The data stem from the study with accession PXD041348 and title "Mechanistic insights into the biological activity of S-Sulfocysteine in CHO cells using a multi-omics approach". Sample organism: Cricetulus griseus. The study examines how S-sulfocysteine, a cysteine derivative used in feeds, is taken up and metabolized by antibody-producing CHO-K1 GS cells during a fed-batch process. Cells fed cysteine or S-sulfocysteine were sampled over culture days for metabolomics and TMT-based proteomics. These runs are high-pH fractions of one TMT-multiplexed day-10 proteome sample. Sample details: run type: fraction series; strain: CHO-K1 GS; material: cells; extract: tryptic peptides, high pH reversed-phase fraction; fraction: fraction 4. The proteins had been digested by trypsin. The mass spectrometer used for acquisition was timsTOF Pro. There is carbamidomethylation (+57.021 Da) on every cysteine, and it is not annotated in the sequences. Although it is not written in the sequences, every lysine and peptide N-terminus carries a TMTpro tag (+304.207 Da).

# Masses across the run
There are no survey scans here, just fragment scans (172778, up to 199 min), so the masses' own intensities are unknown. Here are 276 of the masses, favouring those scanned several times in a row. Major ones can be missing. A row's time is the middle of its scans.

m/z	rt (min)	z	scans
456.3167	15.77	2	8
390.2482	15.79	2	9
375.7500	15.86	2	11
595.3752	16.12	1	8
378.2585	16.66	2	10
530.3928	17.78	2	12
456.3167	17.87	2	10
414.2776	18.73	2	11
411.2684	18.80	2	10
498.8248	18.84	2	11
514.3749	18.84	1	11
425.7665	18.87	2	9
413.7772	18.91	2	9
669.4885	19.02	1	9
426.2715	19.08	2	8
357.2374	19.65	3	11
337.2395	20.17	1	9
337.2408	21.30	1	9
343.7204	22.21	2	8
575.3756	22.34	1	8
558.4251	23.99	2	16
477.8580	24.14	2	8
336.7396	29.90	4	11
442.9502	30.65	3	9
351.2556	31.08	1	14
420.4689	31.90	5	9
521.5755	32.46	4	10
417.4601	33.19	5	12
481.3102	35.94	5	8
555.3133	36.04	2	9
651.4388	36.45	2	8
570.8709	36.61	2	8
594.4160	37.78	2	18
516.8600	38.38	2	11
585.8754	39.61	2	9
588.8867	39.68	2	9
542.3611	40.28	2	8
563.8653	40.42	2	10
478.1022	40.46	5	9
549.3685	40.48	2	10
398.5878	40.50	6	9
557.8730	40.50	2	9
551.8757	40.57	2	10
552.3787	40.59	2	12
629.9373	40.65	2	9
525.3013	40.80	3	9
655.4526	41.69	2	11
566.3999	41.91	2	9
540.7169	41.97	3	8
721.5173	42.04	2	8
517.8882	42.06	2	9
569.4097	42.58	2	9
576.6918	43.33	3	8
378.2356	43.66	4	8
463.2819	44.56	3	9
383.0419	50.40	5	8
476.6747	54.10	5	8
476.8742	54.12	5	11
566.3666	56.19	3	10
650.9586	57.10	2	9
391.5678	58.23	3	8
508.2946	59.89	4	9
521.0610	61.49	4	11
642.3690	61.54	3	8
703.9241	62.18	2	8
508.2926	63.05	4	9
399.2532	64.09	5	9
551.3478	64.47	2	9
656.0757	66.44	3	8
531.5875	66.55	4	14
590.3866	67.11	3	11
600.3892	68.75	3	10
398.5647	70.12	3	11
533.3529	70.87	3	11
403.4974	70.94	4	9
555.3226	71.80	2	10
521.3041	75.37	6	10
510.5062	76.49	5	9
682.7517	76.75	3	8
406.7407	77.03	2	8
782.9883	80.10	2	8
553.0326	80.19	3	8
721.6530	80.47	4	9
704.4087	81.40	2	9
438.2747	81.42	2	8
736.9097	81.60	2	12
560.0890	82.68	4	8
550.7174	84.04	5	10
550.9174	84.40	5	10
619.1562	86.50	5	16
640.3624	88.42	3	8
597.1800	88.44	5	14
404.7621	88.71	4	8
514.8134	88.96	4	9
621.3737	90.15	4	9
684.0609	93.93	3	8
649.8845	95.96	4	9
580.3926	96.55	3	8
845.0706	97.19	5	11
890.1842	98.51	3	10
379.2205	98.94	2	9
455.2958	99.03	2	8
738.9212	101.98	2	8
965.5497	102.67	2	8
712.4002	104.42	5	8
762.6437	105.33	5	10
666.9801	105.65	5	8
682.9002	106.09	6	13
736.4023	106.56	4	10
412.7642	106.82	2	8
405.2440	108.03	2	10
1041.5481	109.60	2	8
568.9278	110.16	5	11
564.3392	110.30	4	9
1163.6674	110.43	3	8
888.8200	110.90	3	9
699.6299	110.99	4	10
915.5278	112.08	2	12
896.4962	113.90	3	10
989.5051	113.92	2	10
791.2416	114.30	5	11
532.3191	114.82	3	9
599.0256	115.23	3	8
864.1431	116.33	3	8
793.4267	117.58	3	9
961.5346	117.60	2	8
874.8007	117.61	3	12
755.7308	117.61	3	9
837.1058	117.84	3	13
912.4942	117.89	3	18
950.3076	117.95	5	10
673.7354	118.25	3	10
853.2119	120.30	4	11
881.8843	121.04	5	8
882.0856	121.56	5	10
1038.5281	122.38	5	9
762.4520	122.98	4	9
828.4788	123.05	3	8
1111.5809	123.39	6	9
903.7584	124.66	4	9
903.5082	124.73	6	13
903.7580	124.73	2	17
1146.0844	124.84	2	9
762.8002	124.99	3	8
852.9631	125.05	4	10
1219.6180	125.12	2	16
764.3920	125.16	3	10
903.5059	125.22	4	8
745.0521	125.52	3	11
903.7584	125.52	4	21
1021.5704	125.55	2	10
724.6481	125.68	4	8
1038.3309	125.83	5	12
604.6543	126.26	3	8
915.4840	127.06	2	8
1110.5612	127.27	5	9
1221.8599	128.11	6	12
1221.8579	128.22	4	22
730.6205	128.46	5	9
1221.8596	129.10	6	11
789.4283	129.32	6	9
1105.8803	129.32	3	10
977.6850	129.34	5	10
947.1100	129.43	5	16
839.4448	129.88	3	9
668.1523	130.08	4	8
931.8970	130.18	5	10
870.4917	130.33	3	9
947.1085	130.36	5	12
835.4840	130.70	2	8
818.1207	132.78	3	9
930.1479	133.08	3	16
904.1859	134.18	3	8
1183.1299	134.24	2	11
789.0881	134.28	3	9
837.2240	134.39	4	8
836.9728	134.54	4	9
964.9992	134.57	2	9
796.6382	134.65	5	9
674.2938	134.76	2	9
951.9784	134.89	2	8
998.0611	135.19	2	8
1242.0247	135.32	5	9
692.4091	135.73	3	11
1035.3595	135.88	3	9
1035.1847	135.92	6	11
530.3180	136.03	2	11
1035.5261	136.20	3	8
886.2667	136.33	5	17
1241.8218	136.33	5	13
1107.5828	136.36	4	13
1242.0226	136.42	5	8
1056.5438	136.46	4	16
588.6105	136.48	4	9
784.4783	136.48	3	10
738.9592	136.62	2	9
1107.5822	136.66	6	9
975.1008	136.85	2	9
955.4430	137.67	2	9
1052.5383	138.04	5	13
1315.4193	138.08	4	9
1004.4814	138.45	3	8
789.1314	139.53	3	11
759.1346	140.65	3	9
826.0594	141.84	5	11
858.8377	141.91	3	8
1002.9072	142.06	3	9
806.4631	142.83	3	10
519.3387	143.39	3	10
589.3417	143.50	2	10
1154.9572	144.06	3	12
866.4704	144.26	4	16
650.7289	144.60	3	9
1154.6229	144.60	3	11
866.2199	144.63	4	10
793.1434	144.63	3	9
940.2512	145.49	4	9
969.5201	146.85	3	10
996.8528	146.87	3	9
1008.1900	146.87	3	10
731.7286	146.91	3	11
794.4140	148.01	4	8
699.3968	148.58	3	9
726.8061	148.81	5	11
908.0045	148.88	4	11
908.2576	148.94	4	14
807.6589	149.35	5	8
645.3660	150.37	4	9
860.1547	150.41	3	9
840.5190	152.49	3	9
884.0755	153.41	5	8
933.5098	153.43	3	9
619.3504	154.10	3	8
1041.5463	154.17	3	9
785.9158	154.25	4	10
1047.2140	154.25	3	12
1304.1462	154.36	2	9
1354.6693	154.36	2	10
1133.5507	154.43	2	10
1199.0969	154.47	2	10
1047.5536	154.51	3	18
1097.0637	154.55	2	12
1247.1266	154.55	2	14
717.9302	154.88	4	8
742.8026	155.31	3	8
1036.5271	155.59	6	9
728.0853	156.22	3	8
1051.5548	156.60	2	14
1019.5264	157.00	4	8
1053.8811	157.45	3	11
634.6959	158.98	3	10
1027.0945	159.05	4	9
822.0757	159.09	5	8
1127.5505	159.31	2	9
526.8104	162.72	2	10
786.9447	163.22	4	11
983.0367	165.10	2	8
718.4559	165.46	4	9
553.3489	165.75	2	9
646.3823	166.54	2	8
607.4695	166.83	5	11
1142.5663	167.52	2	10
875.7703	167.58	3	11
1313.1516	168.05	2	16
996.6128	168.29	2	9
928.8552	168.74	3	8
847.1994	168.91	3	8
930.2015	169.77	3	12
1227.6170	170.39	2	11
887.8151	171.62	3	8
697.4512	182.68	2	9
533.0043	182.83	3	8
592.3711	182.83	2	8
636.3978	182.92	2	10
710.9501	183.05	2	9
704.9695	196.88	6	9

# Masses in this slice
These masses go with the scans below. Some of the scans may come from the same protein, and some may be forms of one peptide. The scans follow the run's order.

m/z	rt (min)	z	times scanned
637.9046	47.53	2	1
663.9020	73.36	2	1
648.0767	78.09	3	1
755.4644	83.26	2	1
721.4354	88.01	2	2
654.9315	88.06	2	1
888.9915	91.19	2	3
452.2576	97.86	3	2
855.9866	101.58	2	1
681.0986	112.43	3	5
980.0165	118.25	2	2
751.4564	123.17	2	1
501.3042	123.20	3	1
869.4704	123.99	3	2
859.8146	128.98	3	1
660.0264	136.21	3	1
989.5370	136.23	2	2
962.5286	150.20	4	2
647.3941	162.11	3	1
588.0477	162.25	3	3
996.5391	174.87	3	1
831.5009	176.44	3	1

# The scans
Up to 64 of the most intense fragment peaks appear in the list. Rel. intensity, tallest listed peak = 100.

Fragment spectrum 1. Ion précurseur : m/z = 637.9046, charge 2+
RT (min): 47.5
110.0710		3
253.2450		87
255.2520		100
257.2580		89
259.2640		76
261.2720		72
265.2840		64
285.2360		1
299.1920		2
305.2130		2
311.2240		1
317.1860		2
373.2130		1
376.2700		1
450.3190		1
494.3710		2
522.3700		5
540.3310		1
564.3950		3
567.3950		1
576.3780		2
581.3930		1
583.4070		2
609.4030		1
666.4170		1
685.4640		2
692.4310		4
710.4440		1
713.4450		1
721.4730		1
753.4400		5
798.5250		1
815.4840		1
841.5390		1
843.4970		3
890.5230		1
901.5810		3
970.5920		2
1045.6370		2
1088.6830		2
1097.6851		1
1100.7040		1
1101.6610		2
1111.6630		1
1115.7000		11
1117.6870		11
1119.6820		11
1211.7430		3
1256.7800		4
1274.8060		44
Best candidate: unassigned

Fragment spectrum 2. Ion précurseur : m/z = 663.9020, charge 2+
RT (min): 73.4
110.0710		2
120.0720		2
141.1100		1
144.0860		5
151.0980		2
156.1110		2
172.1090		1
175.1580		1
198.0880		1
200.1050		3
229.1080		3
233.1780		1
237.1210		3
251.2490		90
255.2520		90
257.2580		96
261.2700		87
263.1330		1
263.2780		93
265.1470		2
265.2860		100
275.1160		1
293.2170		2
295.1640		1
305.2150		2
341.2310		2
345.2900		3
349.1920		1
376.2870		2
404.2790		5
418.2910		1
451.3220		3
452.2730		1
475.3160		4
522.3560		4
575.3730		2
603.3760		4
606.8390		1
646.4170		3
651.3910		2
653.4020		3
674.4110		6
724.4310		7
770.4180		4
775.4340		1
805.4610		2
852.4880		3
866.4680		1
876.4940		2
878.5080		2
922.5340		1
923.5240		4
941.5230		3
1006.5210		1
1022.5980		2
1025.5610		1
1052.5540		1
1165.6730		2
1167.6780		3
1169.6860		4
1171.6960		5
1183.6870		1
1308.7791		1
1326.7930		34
Best candidate: VAQAMAK (confidence 90%)
Protein: Kelch domain containing 4 (Klhdc4, G3GRV0)
Fragment assignments:
tag ion: 305.2150
a1: 376.2870
b1: 404.2790
y1: 451.3220
b2: 475.3160
y2: 522.3560
a3: 575.3730
b3: 603.3760
a4: 646.4170
y3: 653.4020
b4: 674.4110
y4: 724.4310
b5: 805.4610
y5: 852.4880
b6: 876.4940
y6: 923.5240
prec: 1326.7930

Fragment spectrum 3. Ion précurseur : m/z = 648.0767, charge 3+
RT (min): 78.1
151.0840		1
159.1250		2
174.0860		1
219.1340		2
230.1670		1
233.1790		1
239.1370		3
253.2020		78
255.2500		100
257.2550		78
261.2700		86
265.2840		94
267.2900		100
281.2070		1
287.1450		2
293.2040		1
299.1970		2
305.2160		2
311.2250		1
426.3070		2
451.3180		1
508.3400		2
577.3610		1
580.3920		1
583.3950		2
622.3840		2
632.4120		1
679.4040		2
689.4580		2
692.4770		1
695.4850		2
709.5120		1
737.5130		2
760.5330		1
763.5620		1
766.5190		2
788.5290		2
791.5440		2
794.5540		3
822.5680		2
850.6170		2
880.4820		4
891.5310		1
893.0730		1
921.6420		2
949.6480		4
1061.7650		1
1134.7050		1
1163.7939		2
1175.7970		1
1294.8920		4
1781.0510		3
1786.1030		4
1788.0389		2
Best candidate: KLVINSGNGK (confidence 90%)
Protein: CD44 antigen (CD44, P20944)
Fragment assignments:
tag ion: 305.2160
y1: 451.3180
y2: 508.3400
b5-NH3(2+): 580.3920
y3: 622.3840
b6(2+): 632.4120
y4: 679.4040
a1: 709.5120
b1: 737.5130
y6: 880.4820

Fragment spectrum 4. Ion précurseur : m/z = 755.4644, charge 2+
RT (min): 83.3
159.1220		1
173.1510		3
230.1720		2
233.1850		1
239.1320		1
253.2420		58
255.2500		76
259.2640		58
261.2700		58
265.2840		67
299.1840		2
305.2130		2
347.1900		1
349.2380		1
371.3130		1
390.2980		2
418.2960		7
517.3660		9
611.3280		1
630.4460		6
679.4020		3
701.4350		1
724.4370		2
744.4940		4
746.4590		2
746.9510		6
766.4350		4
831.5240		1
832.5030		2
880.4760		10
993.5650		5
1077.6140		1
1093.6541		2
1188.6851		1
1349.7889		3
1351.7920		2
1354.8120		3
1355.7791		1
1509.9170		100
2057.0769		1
Best candidate: LVINSGNGK (confidence 90%)
Protein: CD44 antigen (CD44, P20944)
Fragment assignments:
tag ion: 305.2130
a1: 390.2980
b1: 418.2960
b2: 517.3660
b3: 630.4460
y4: 679.4020
b4: 744.4940
prec-H2O(2+): 746.4590
prec-NH3(2+): 746.9510
y5: 766.4350
b5: 831.5240
y6: 880.4760
y7: 993.5650
prec: 1509.9170

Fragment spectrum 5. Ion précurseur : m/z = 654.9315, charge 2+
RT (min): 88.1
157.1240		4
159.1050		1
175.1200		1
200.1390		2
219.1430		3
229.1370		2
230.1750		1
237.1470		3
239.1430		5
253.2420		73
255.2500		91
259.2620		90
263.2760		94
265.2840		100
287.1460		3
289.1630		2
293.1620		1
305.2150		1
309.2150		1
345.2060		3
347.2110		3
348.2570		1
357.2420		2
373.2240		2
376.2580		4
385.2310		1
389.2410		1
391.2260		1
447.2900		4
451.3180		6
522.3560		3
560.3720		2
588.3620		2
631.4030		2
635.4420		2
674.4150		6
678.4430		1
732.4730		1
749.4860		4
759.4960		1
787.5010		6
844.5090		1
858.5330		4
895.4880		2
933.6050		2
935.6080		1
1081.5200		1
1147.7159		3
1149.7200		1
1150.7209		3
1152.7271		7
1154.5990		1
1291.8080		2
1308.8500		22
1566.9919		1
Best candidate: AAINLAK (confidence 90%)
Protein: G protein-coupled receptor 107 (Gpr107, A0A8C2MTU2)
Fragment assignments:
tag ion: 305.2150
a1: 348.2570
b2: 447.2900
y1: 451.3180
y2: 522.3560
b3: 560.3720
y3: 635.4420
b4: 674.4150
y4: 749.4860
b5: 787.5010
b6: 858.5330
y6: 933.6050
prec: 1308.8500

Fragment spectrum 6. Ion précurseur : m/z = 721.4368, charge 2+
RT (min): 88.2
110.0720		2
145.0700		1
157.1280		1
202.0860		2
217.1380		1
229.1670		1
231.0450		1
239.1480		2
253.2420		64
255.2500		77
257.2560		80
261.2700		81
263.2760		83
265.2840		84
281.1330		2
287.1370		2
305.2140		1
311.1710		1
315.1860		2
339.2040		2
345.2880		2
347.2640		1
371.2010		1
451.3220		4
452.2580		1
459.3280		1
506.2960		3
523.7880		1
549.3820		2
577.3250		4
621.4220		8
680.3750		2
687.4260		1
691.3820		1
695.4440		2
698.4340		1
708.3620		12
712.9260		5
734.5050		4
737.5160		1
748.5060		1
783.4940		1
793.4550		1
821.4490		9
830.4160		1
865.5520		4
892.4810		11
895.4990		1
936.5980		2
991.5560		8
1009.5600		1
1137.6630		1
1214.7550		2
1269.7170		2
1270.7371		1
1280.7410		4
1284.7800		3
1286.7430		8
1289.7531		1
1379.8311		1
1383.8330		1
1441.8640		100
Best candidate: SNAMLAVK (confidence 90%)
Protein: Kelch domain containing 4 (Klhdc4, G3GRV0)
Fragment assignments:
tag ion: 305.2140
y1: 451.3220
b2: 506.2960
b3: 577.3250
y3: 621.4220
a4: 680.3750
b4: 708.3620
prec-NH3(2+): 712.9260
y4: 734.5050
a5: 793.4550
b5: 821.4490
y5: 865.5520
b6: 892.4810
y6: 936.5980
b7: 991.5560
prec: 1441.8640

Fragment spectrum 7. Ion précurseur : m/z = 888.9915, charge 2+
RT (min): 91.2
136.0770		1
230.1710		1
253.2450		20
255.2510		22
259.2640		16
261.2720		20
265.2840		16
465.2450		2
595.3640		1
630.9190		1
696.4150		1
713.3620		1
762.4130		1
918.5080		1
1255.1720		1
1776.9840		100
Best candidate: CSPIGVYTSGK (confidence 90%)
Protein: DNA replication licensing factor MCM5 (Mcm5, A0A9J7FTT2)
Fragment assignments:
immonium Y: 136.0770
b1: 465.2450
y3: 595.3640
y4: 696.4150
b4: 762.4130
b6: 918.5080
prec: 1776.9840

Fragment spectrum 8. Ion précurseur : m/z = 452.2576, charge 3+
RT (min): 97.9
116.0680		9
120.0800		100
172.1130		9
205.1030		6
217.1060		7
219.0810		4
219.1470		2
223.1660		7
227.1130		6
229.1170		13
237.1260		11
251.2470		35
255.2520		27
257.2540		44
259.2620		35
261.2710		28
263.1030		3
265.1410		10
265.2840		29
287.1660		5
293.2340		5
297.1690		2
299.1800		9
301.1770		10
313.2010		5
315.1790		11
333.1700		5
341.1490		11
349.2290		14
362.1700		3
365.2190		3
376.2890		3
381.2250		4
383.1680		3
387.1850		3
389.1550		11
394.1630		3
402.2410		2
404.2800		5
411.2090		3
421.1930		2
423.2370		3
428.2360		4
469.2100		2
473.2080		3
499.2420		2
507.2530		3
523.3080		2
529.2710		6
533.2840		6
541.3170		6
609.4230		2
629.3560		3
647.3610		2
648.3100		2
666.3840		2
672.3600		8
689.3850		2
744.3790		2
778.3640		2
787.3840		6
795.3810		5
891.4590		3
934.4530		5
Best candidate: not identified

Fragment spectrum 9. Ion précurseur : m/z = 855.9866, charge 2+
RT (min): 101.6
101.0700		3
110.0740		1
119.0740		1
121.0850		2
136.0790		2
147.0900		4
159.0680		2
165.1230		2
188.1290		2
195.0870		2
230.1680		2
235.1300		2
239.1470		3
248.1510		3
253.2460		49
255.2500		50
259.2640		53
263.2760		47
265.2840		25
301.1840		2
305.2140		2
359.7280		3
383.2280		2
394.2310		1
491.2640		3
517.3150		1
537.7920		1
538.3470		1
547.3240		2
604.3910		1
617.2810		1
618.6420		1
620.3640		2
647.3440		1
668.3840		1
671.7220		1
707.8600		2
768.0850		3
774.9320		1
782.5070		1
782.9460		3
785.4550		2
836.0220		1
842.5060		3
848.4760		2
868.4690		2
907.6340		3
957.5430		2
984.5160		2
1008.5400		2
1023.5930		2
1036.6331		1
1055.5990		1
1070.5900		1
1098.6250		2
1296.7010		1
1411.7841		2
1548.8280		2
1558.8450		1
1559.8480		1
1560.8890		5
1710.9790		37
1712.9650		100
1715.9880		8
Best candidate: none found

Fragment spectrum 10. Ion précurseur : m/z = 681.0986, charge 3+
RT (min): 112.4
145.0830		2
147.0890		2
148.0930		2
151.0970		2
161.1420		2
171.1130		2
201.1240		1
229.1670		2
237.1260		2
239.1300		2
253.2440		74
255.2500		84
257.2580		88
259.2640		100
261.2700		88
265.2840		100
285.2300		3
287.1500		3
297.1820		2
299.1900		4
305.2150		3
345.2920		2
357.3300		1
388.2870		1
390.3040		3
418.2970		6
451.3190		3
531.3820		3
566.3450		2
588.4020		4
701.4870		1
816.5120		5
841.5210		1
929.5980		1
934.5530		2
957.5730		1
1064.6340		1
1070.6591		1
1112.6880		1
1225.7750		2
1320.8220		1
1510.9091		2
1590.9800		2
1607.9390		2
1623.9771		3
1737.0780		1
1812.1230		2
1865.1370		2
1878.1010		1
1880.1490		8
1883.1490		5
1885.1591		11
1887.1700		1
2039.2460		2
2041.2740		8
Best candidate: IIGIDINKDK (confidence 90%)
Protein: S-(hydroxymethyl)glutathione dehydrogenase (Adh5, A0A061ILB4)
Fragment assignments:
tag ion: 305.2150
a1: 390.3040
b1: 418.2970
y1: 451.3190
b2: 531.3820
y2: 566.3450
b3: 588.4020
b4: 701.4870
b5: 816.5120
b6: 929.5980
y4: 1112.6880
y5: 1225.7750
y8: 1510.9091
b9: 1590.9800
y9: 1623.9771
prec: 2041.2740

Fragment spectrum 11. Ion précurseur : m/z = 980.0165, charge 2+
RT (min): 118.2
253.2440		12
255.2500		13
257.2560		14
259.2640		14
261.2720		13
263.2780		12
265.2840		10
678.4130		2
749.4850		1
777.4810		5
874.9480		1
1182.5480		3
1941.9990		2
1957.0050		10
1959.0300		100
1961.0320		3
Best candidate: PLYVPQCGECK (confidence 60%) / another sequence or form (confidence 40%)
Protein: S-(hydroxymethyl)glutathione dehydrogenase (Adh5, A0A061ILB4), if the peptide is right
Fragment assignments:
b3: 678.4130
a4: 749.4850
b4: 777.4810
y7: 1182.5480
prec: 1959.0300

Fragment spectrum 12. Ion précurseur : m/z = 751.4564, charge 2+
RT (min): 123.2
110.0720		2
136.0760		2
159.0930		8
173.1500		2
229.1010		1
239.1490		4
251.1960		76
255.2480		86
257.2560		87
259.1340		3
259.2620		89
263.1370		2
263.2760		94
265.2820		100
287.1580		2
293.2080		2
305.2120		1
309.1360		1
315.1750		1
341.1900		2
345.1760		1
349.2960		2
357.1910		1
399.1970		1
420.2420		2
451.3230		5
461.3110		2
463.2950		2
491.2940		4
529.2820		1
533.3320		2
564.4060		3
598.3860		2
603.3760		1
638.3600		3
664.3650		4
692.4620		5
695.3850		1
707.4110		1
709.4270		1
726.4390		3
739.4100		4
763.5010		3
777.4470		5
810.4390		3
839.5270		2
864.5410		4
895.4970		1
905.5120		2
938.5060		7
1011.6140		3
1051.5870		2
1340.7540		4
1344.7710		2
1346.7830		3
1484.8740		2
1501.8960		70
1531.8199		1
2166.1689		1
Best candidate: WFTAQLK (confidence 90%)
Protein: Kelch domain containing 4 (Klhdc4, G3GRV0)
Fragment assignments:
immonium W: 159.0930
tag ion: 305.2120
y1: 451.3230
a1: 463.2950
b1: 491.2940
y2: 564.4060
b2: 638.3600
y3: 692.4620
b3: 739.4100
y4: 763.5010
b4: 810.4390
y5: 864.5410
b5: 938.5060
y6: 1011.6140
b6: 1051.5870
prec: 1501.8960
Probable co-eluting peptide: DIMIQFK/2 at m/z 751.95, with y2 598.3860, b3 664.3650, b4 777.4470, y4 839.5270, b5 905.5120

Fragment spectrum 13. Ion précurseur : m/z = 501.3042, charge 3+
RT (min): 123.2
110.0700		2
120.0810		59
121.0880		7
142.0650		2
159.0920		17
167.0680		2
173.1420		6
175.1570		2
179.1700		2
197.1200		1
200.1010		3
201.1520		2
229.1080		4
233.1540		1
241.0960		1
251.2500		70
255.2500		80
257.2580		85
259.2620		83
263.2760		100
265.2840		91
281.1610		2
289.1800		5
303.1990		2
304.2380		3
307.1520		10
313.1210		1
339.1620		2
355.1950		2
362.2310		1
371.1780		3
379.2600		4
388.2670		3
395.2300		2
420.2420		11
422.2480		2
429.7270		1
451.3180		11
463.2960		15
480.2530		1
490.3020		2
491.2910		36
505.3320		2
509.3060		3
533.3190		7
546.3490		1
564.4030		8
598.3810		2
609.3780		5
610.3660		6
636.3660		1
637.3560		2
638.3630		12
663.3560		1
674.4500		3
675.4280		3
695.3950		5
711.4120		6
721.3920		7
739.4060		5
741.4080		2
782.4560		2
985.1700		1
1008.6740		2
The same neutral mass as scan 12, at another charge and at about the same time. Recurring here: that scan's b1, b2, b3, y1 and y2.
Best candidate: WFTAQLK (confidence 95%)
Protein: Kelch domain containing 4 (Klhdc4, G3GRV0)
Fragment assignments:
immonium F: 120.0810
immonium W: 159.0920
y1: 451.3180
a1: 463.2960
b1: 491.2910
y2: 564.4030
a2: 610.3660
b2: 638.3630
y3-H2O: 674.4500
y3-NH3: 675.4280
a3: 711.4120
b3-H2O: 721.3920
b3: 739.4060

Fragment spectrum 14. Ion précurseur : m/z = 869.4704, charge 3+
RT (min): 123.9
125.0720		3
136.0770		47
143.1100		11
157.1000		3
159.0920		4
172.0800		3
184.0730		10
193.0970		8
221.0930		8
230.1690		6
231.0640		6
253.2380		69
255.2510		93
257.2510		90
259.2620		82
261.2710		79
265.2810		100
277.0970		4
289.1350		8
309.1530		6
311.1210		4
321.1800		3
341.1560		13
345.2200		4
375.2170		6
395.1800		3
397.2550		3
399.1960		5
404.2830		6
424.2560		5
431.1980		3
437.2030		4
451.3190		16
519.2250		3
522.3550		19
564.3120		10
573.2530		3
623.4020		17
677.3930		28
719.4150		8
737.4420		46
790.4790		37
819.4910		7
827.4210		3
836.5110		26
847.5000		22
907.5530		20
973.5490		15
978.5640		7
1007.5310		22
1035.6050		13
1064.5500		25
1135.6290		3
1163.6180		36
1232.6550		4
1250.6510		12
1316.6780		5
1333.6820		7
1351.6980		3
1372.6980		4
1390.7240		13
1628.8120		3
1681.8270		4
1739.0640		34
Best candidate: VCLLGCGVSTGYGAAVNTAK (confidence 99%)
Protein: S-(hydroxymethyl)glutathione dehydrogenase (Adh5, A0A061ILB4)
Fragment assignments:
immonium Y: 136.0770
b1: 404.2830
y1: 451.3190
y2: 522.3550
b2: 564.3120
y3: 623.4020
b3: 677.3930
y4: 737.4420
b4: 790.4790
y5-NH3: 819.4910
y5: 836.5110
b5: 847.5000
y6: 907.5530
b6: 1007.5310
y8: 1035.6050
b7: 1064.5500
a8: 1135.6290
b8: 1163.6180
b9: 1250.6510
b10-H2O: 1333.6820
b10: 1351.6980
b13: 1628.8120
b14-H2O: 1681.8270

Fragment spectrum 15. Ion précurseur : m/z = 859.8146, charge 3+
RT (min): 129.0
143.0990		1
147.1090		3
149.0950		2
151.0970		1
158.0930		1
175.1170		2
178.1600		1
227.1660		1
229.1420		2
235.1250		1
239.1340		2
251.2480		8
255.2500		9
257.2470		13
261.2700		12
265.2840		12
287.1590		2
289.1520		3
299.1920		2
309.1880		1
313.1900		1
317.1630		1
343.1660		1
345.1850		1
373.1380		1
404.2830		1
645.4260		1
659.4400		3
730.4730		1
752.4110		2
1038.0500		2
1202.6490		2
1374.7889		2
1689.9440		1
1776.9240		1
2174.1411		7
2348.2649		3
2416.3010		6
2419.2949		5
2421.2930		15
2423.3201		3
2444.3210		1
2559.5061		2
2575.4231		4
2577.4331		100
Best candidate: VVGVAASGEEISTRPFQLVTGR (confidence 90%)
Protein: S-(hydroxymethyl)glutathione dehydrogenase (Adh5, A0A061ILB4)
Fragment assignments:
y1-NH3: 158.0930
y1: 175.1170
b1: 404.2830
b4: 659.4400
b5: 730.4730
y13(2+): 752.4110
y20(2+): 1038.0500
y12: 1374.7889
y16: 1776.9240
y21: 2174.1411
prec: 2577.4331

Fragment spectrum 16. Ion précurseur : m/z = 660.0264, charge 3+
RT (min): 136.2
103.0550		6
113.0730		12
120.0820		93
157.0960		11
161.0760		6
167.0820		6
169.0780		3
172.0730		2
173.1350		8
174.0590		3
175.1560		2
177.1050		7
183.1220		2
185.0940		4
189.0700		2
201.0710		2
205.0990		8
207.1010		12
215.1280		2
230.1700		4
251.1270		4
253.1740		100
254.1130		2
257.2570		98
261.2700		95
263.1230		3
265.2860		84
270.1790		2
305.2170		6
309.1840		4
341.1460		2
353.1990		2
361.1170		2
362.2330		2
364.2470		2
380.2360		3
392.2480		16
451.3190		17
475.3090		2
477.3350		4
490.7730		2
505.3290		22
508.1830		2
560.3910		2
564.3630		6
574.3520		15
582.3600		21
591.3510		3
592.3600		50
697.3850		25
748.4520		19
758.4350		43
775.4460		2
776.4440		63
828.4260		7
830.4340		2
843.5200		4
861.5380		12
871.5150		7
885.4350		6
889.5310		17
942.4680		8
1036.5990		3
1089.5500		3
Best candidate: SISPSIFGGMDMK (confidence 99%)
Protein: DNA replication licensing factor MCM5 (Mcm5, A0A9J7FTT2)
Fragment assignments:
immonium F: 120.0820
GM internal: 189.0700
GGMD internal: 361.1170
a1: 364.2470
b1: 392.2480
y1: 451.3190
a2: 477.3350
b2: 505.3290
a3: 564.3630
b3-H2O: 574.3520
y2: 582.3600
b3: 592.3600
y3: 697.3850
a5: 748.4520
b5-H2O: 758.4350
b5: 776.4440
y4: 828.4260
a6: 861.5380
b6-H2O: 871.5150
b6: 889.5310
y6: 942.4680
b7: 1036.5990

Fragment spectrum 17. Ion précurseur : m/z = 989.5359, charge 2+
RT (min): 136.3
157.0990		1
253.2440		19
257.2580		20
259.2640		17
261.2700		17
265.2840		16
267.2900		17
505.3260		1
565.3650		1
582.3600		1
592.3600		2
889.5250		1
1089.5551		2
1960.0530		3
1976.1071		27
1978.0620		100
The same neutral mass as scan 16, at another charge and at about the same time. The peaks in common include that scan's b2, b3, b6 and y2.
Best candidate: SISPSIFGGMDMK (confidence 90%)
Protein: DNA replication licensing factor MCM5 (Mcm5, A0A9J7FTT2)
Fragment assignments:
b2: 505.3260
y2: 582.3600
b3: 592.3600
b6: 889.5250
y7: 1089.5551
prec: 1978.0620

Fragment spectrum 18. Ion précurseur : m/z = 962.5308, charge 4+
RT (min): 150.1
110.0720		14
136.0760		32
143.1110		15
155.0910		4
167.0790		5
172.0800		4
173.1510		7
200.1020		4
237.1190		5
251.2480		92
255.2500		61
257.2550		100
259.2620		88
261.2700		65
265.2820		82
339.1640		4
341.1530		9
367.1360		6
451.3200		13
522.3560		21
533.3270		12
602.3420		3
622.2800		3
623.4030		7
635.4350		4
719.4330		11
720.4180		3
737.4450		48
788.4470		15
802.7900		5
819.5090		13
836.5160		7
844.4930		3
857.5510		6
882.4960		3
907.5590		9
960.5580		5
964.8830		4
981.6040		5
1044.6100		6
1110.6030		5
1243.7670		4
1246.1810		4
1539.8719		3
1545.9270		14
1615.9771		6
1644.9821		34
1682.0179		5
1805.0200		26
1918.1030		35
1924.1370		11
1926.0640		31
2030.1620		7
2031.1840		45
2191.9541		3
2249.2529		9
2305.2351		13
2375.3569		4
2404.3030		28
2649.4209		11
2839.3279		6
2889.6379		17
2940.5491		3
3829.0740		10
Relative to scan 14, the neutral mass is about 1240.70 Da heavier. Recurring here: that scan's y1, y2, y3, y4, y5 and y6. Shifted by that mass: that scan's b1 to 1644.9821 (b10 here), b2 to 1805.0200 (b11 here), b3 to 1918.1030 (b12 here), b4 to 2031.1840 (b13 here), b7 to 2305.2351 (b16 here).
Best candidate: IDPSAPLDKVCLLGCGVSTGYGAAVNTAK (confidence 99%)
Protein: S-(hydroxymethyl)glutathione dehydrogenase (Adh5, A0A061ILB4)
Fragment assignments:
immonium Y: 136.0760
GAA internal: 200.1020
y1: 451.3200
y2: 522.3560
b2: 533.3270
y3: 623.4030
y4-H2O: 719.4330
y4-NH3: 720.4180
y4: 737.4450
b5: 788.4470
y5: 836.5160
y6: 907.5590
b14(2+): 1044.6100
b18(2+): 1246.1810
b9: 1545.9270
b10: 1644.9821
b11: 1805.0200
b12: 1918.1030
b13: 2031.1840
b16: 2305.2351
b17: 2404.3030
b20: 2649.4209
b23: 2940.5491

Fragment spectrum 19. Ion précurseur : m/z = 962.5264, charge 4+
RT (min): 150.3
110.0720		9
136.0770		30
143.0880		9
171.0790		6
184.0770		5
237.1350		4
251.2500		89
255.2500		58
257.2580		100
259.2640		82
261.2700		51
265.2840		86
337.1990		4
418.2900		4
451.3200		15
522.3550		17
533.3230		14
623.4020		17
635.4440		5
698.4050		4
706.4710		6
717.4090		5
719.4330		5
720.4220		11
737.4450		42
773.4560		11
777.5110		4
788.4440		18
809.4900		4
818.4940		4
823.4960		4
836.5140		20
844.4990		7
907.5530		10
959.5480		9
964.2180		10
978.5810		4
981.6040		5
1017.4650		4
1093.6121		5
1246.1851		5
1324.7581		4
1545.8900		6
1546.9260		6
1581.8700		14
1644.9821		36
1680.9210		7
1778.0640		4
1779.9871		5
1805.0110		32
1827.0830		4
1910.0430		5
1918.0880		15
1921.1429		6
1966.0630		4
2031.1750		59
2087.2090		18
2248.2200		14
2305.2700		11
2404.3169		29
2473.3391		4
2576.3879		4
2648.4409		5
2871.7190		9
The same precursor as scan 18 and at about the same time. The peaks in common include that scan's b17, b18(2+), y1, y2, y3, y4, y5 and y6.
Best candidate: IDPSAPLDKVCLLGCGVSTGYGAAVNTAK (confidence 99%)
Protein: S-(hydroxymethyl)glutathione dehydrogenase (Adh5, A0A061ILB4)
Fragment assignments:
immonium Y: 136.0770
y1: 451.3200
y2: 522.3550
b2: 533.3230
y3: 623.4020
b4: 717.4090
y4-H2O: 719.4330
y4-NH3: 720.4220
y4: 737.4450
b9(2+): 773.4560
b5: 788.4440
y5-H2O: 818.4940
y5: 836.5140
y6: 907.5530
b12(2+): 959.5480
y7: 978.5810
b18(2+): 1246.1851
b9: 1545.8900
b10: 1644.9821
b11: 1805.0110
b12: 1918.0880
b13: 2031.1750
b15: 2248.2200
b16: 2305.2700
b17: 2404.3169
b18-H2O: 2473.3391

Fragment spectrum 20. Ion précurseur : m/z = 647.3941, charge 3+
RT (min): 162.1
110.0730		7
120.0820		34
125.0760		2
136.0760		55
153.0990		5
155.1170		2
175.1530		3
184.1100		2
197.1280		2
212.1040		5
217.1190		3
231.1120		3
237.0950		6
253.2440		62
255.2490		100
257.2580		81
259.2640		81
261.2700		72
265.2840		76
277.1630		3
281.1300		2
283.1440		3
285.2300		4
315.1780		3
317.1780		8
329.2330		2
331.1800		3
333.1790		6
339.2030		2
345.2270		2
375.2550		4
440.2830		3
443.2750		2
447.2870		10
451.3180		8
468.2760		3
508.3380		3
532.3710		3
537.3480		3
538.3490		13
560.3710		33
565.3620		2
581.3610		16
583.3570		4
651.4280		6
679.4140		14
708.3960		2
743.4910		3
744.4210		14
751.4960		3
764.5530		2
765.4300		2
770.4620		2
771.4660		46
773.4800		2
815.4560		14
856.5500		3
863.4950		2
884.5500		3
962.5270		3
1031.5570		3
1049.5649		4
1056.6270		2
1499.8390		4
Best candidate: AALPNIYELISK (confidence 90%)
Protein: DNA replication licensing factor MCM5 (Mcm5, A0A9J7FTT2)
Fragment assignments:
immonium Y: 136.0760
b2: 447.2870
y1: 451.3180
a3: 532.3710
y2: 538.3490
b3: 560.3710
y3: 651.4280
b5: 771.4660
a6: 856.5500
b6: 884.5500
y6: 1056.6270

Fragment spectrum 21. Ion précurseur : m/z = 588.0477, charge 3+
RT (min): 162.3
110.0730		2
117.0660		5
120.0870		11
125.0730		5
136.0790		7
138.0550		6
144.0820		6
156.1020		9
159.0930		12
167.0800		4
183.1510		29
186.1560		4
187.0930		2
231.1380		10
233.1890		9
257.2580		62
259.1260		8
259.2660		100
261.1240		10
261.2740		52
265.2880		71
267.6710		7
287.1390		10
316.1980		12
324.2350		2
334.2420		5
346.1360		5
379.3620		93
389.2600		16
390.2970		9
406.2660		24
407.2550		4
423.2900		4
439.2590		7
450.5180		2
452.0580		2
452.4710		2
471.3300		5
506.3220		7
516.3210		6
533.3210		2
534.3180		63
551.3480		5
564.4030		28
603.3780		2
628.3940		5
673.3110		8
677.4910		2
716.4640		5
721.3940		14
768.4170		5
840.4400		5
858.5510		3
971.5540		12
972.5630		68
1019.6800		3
Best candidate: unassigned

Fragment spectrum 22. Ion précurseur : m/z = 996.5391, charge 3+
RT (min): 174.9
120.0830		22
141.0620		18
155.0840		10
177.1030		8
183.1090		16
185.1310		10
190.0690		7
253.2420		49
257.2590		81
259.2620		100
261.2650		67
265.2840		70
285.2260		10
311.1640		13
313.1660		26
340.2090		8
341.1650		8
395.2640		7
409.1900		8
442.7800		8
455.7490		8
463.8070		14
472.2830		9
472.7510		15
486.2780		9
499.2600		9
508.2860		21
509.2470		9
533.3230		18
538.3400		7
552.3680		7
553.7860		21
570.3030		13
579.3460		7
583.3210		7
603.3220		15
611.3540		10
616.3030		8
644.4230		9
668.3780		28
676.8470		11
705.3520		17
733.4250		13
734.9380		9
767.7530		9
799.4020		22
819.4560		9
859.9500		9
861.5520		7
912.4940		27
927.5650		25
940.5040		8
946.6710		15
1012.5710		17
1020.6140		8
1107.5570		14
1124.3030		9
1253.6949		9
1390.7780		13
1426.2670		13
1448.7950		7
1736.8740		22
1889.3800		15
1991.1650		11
Best candidate: VEPGSTCAVFGLGGVGLAVIMGCK (confidence 90%)
Protein: S-(hydroxymethyl)glutathione dehydrogenase (Adh5, A0A061ILB4)
Fragment assignments:
immonium F: 120.0830
b2: 533.3230
y2: 611.3540
y3: 668.3780
y12(2+): 733.4250
y4: 799.4020
y5: 912.4940
y12-NH3: 1448.7950

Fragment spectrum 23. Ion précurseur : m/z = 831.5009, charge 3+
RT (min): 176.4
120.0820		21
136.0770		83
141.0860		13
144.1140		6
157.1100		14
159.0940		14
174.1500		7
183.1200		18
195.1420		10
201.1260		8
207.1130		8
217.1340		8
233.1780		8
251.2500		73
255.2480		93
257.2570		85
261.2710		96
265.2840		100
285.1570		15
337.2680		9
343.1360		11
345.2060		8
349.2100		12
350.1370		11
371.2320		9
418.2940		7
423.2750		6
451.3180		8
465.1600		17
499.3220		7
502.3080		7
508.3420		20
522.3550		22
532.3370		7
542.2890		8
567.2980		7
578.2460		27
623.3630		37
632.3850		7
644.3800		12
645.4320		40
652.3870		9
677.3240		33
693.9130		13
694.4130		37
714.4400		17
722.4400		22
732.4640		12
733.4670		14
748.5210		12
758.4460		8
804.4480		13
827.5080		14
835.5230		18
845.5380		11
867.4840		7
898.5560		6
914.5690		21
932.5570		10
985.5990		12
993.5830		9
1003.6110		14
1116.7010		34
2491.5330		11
Best candidate: INLSLSALGNVISALVDGK (confidence 99%)
Protein: Kinesin-like protein (Kif3b, G3HE94)
Fragment assignments:
LGN internal: 285.1570
b1: 418.2940
y1: 451.3180
y2: 508.3420
b2: 532.3370
y3: 623.3630
b3: 645.4320
b4-H2O: 714.4400
y4: 722.4400
b4: 732.4640
y5: 835.5230
b5: 845.5380
b6-H2O: 914.5690
b6: 932.5570
b7-H2O: 985.5990
y7: 993.5830
b7: 1003.6110
b8: 1116.7010

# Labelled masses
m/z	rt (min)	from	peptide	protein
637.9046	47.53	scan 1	unknown	-
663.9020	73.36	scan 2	VAQAMAK	Klhdc4
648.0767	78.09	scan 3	KLVINSGNGK	CD44
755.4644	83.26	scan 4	LVINSGNGK	CD44
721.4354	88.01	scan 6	SNAMLAVK	Klhdc4
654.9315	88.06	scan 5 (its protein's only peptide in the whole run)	AAINLAK	Gpr107 (rests on one peptide)
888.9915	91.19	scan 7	CSPIGVYTSGK	Mcm5
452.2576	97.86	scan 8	unknown	-
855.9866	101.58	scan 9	unknown	-
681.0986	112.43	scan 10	IIGIDINKDK	Adh5
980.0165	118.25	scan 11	PLYVPQCGECK (uncertain)	Adh5, if the peptide is right
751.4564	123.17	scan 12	WFTAQLK	Klhdc4
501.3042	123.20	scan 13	WFTAQLK	Klhdc4
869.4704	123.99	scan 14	VCLLGCGVSTGYGAAVNTAK	Adh5
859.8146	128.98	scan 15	VVGVAASGEEISTRPFQLVTGR	Adh5
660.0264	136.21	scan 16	SISPSIFGGMDMK	Mcm5
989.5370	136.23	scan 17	SISPSIFGGMDMK	Mcm5
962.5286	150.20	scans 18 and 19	IDPSAPLDKVCLLGCGVSTGYGAAVNTAK	Adh5
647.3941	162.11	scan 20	AALPNIYELISK	Mcm5
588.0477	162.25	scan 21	unknown	-
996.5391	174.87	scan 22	VEPGSTCAVFGLGGVGLAVIMGCK	Adh5
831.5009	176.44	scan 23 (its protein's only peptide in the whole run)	INLSLSALGNVISALVDGK	Kif3b (rests on one peptide)

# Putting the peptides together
- Scans 2, 6, 12 and 13: 3 peptides of Kelch domain containing 4 (Klhdc4, G3GRV0). These scans cover residues 342-348, 433-440 and 568-574 of its 589 residues.
- Scans 3 and 4: 2 peptides of CD44 antigen (CD44, P20944). These scans cover residues 301-310 of its 362 residues.
- Scans 7, 16, 17 and 20: 3 peptides of DNA replication licensing factor MCM5 (Mcm5, A0A9J7FTT2). These scans cover residues 361-385 and 432-442 of its 769 residues.
- Scans 10, 14, 15, 18, 19 and 22: 5 peptides of S-(hydroxymethyl)glutathione dehydrogenase (Adh5, A0A061ILB4). These scans cover residues 160-212, 219-228 and 291-312 of its 374 residues. Scan 11 may belong here too.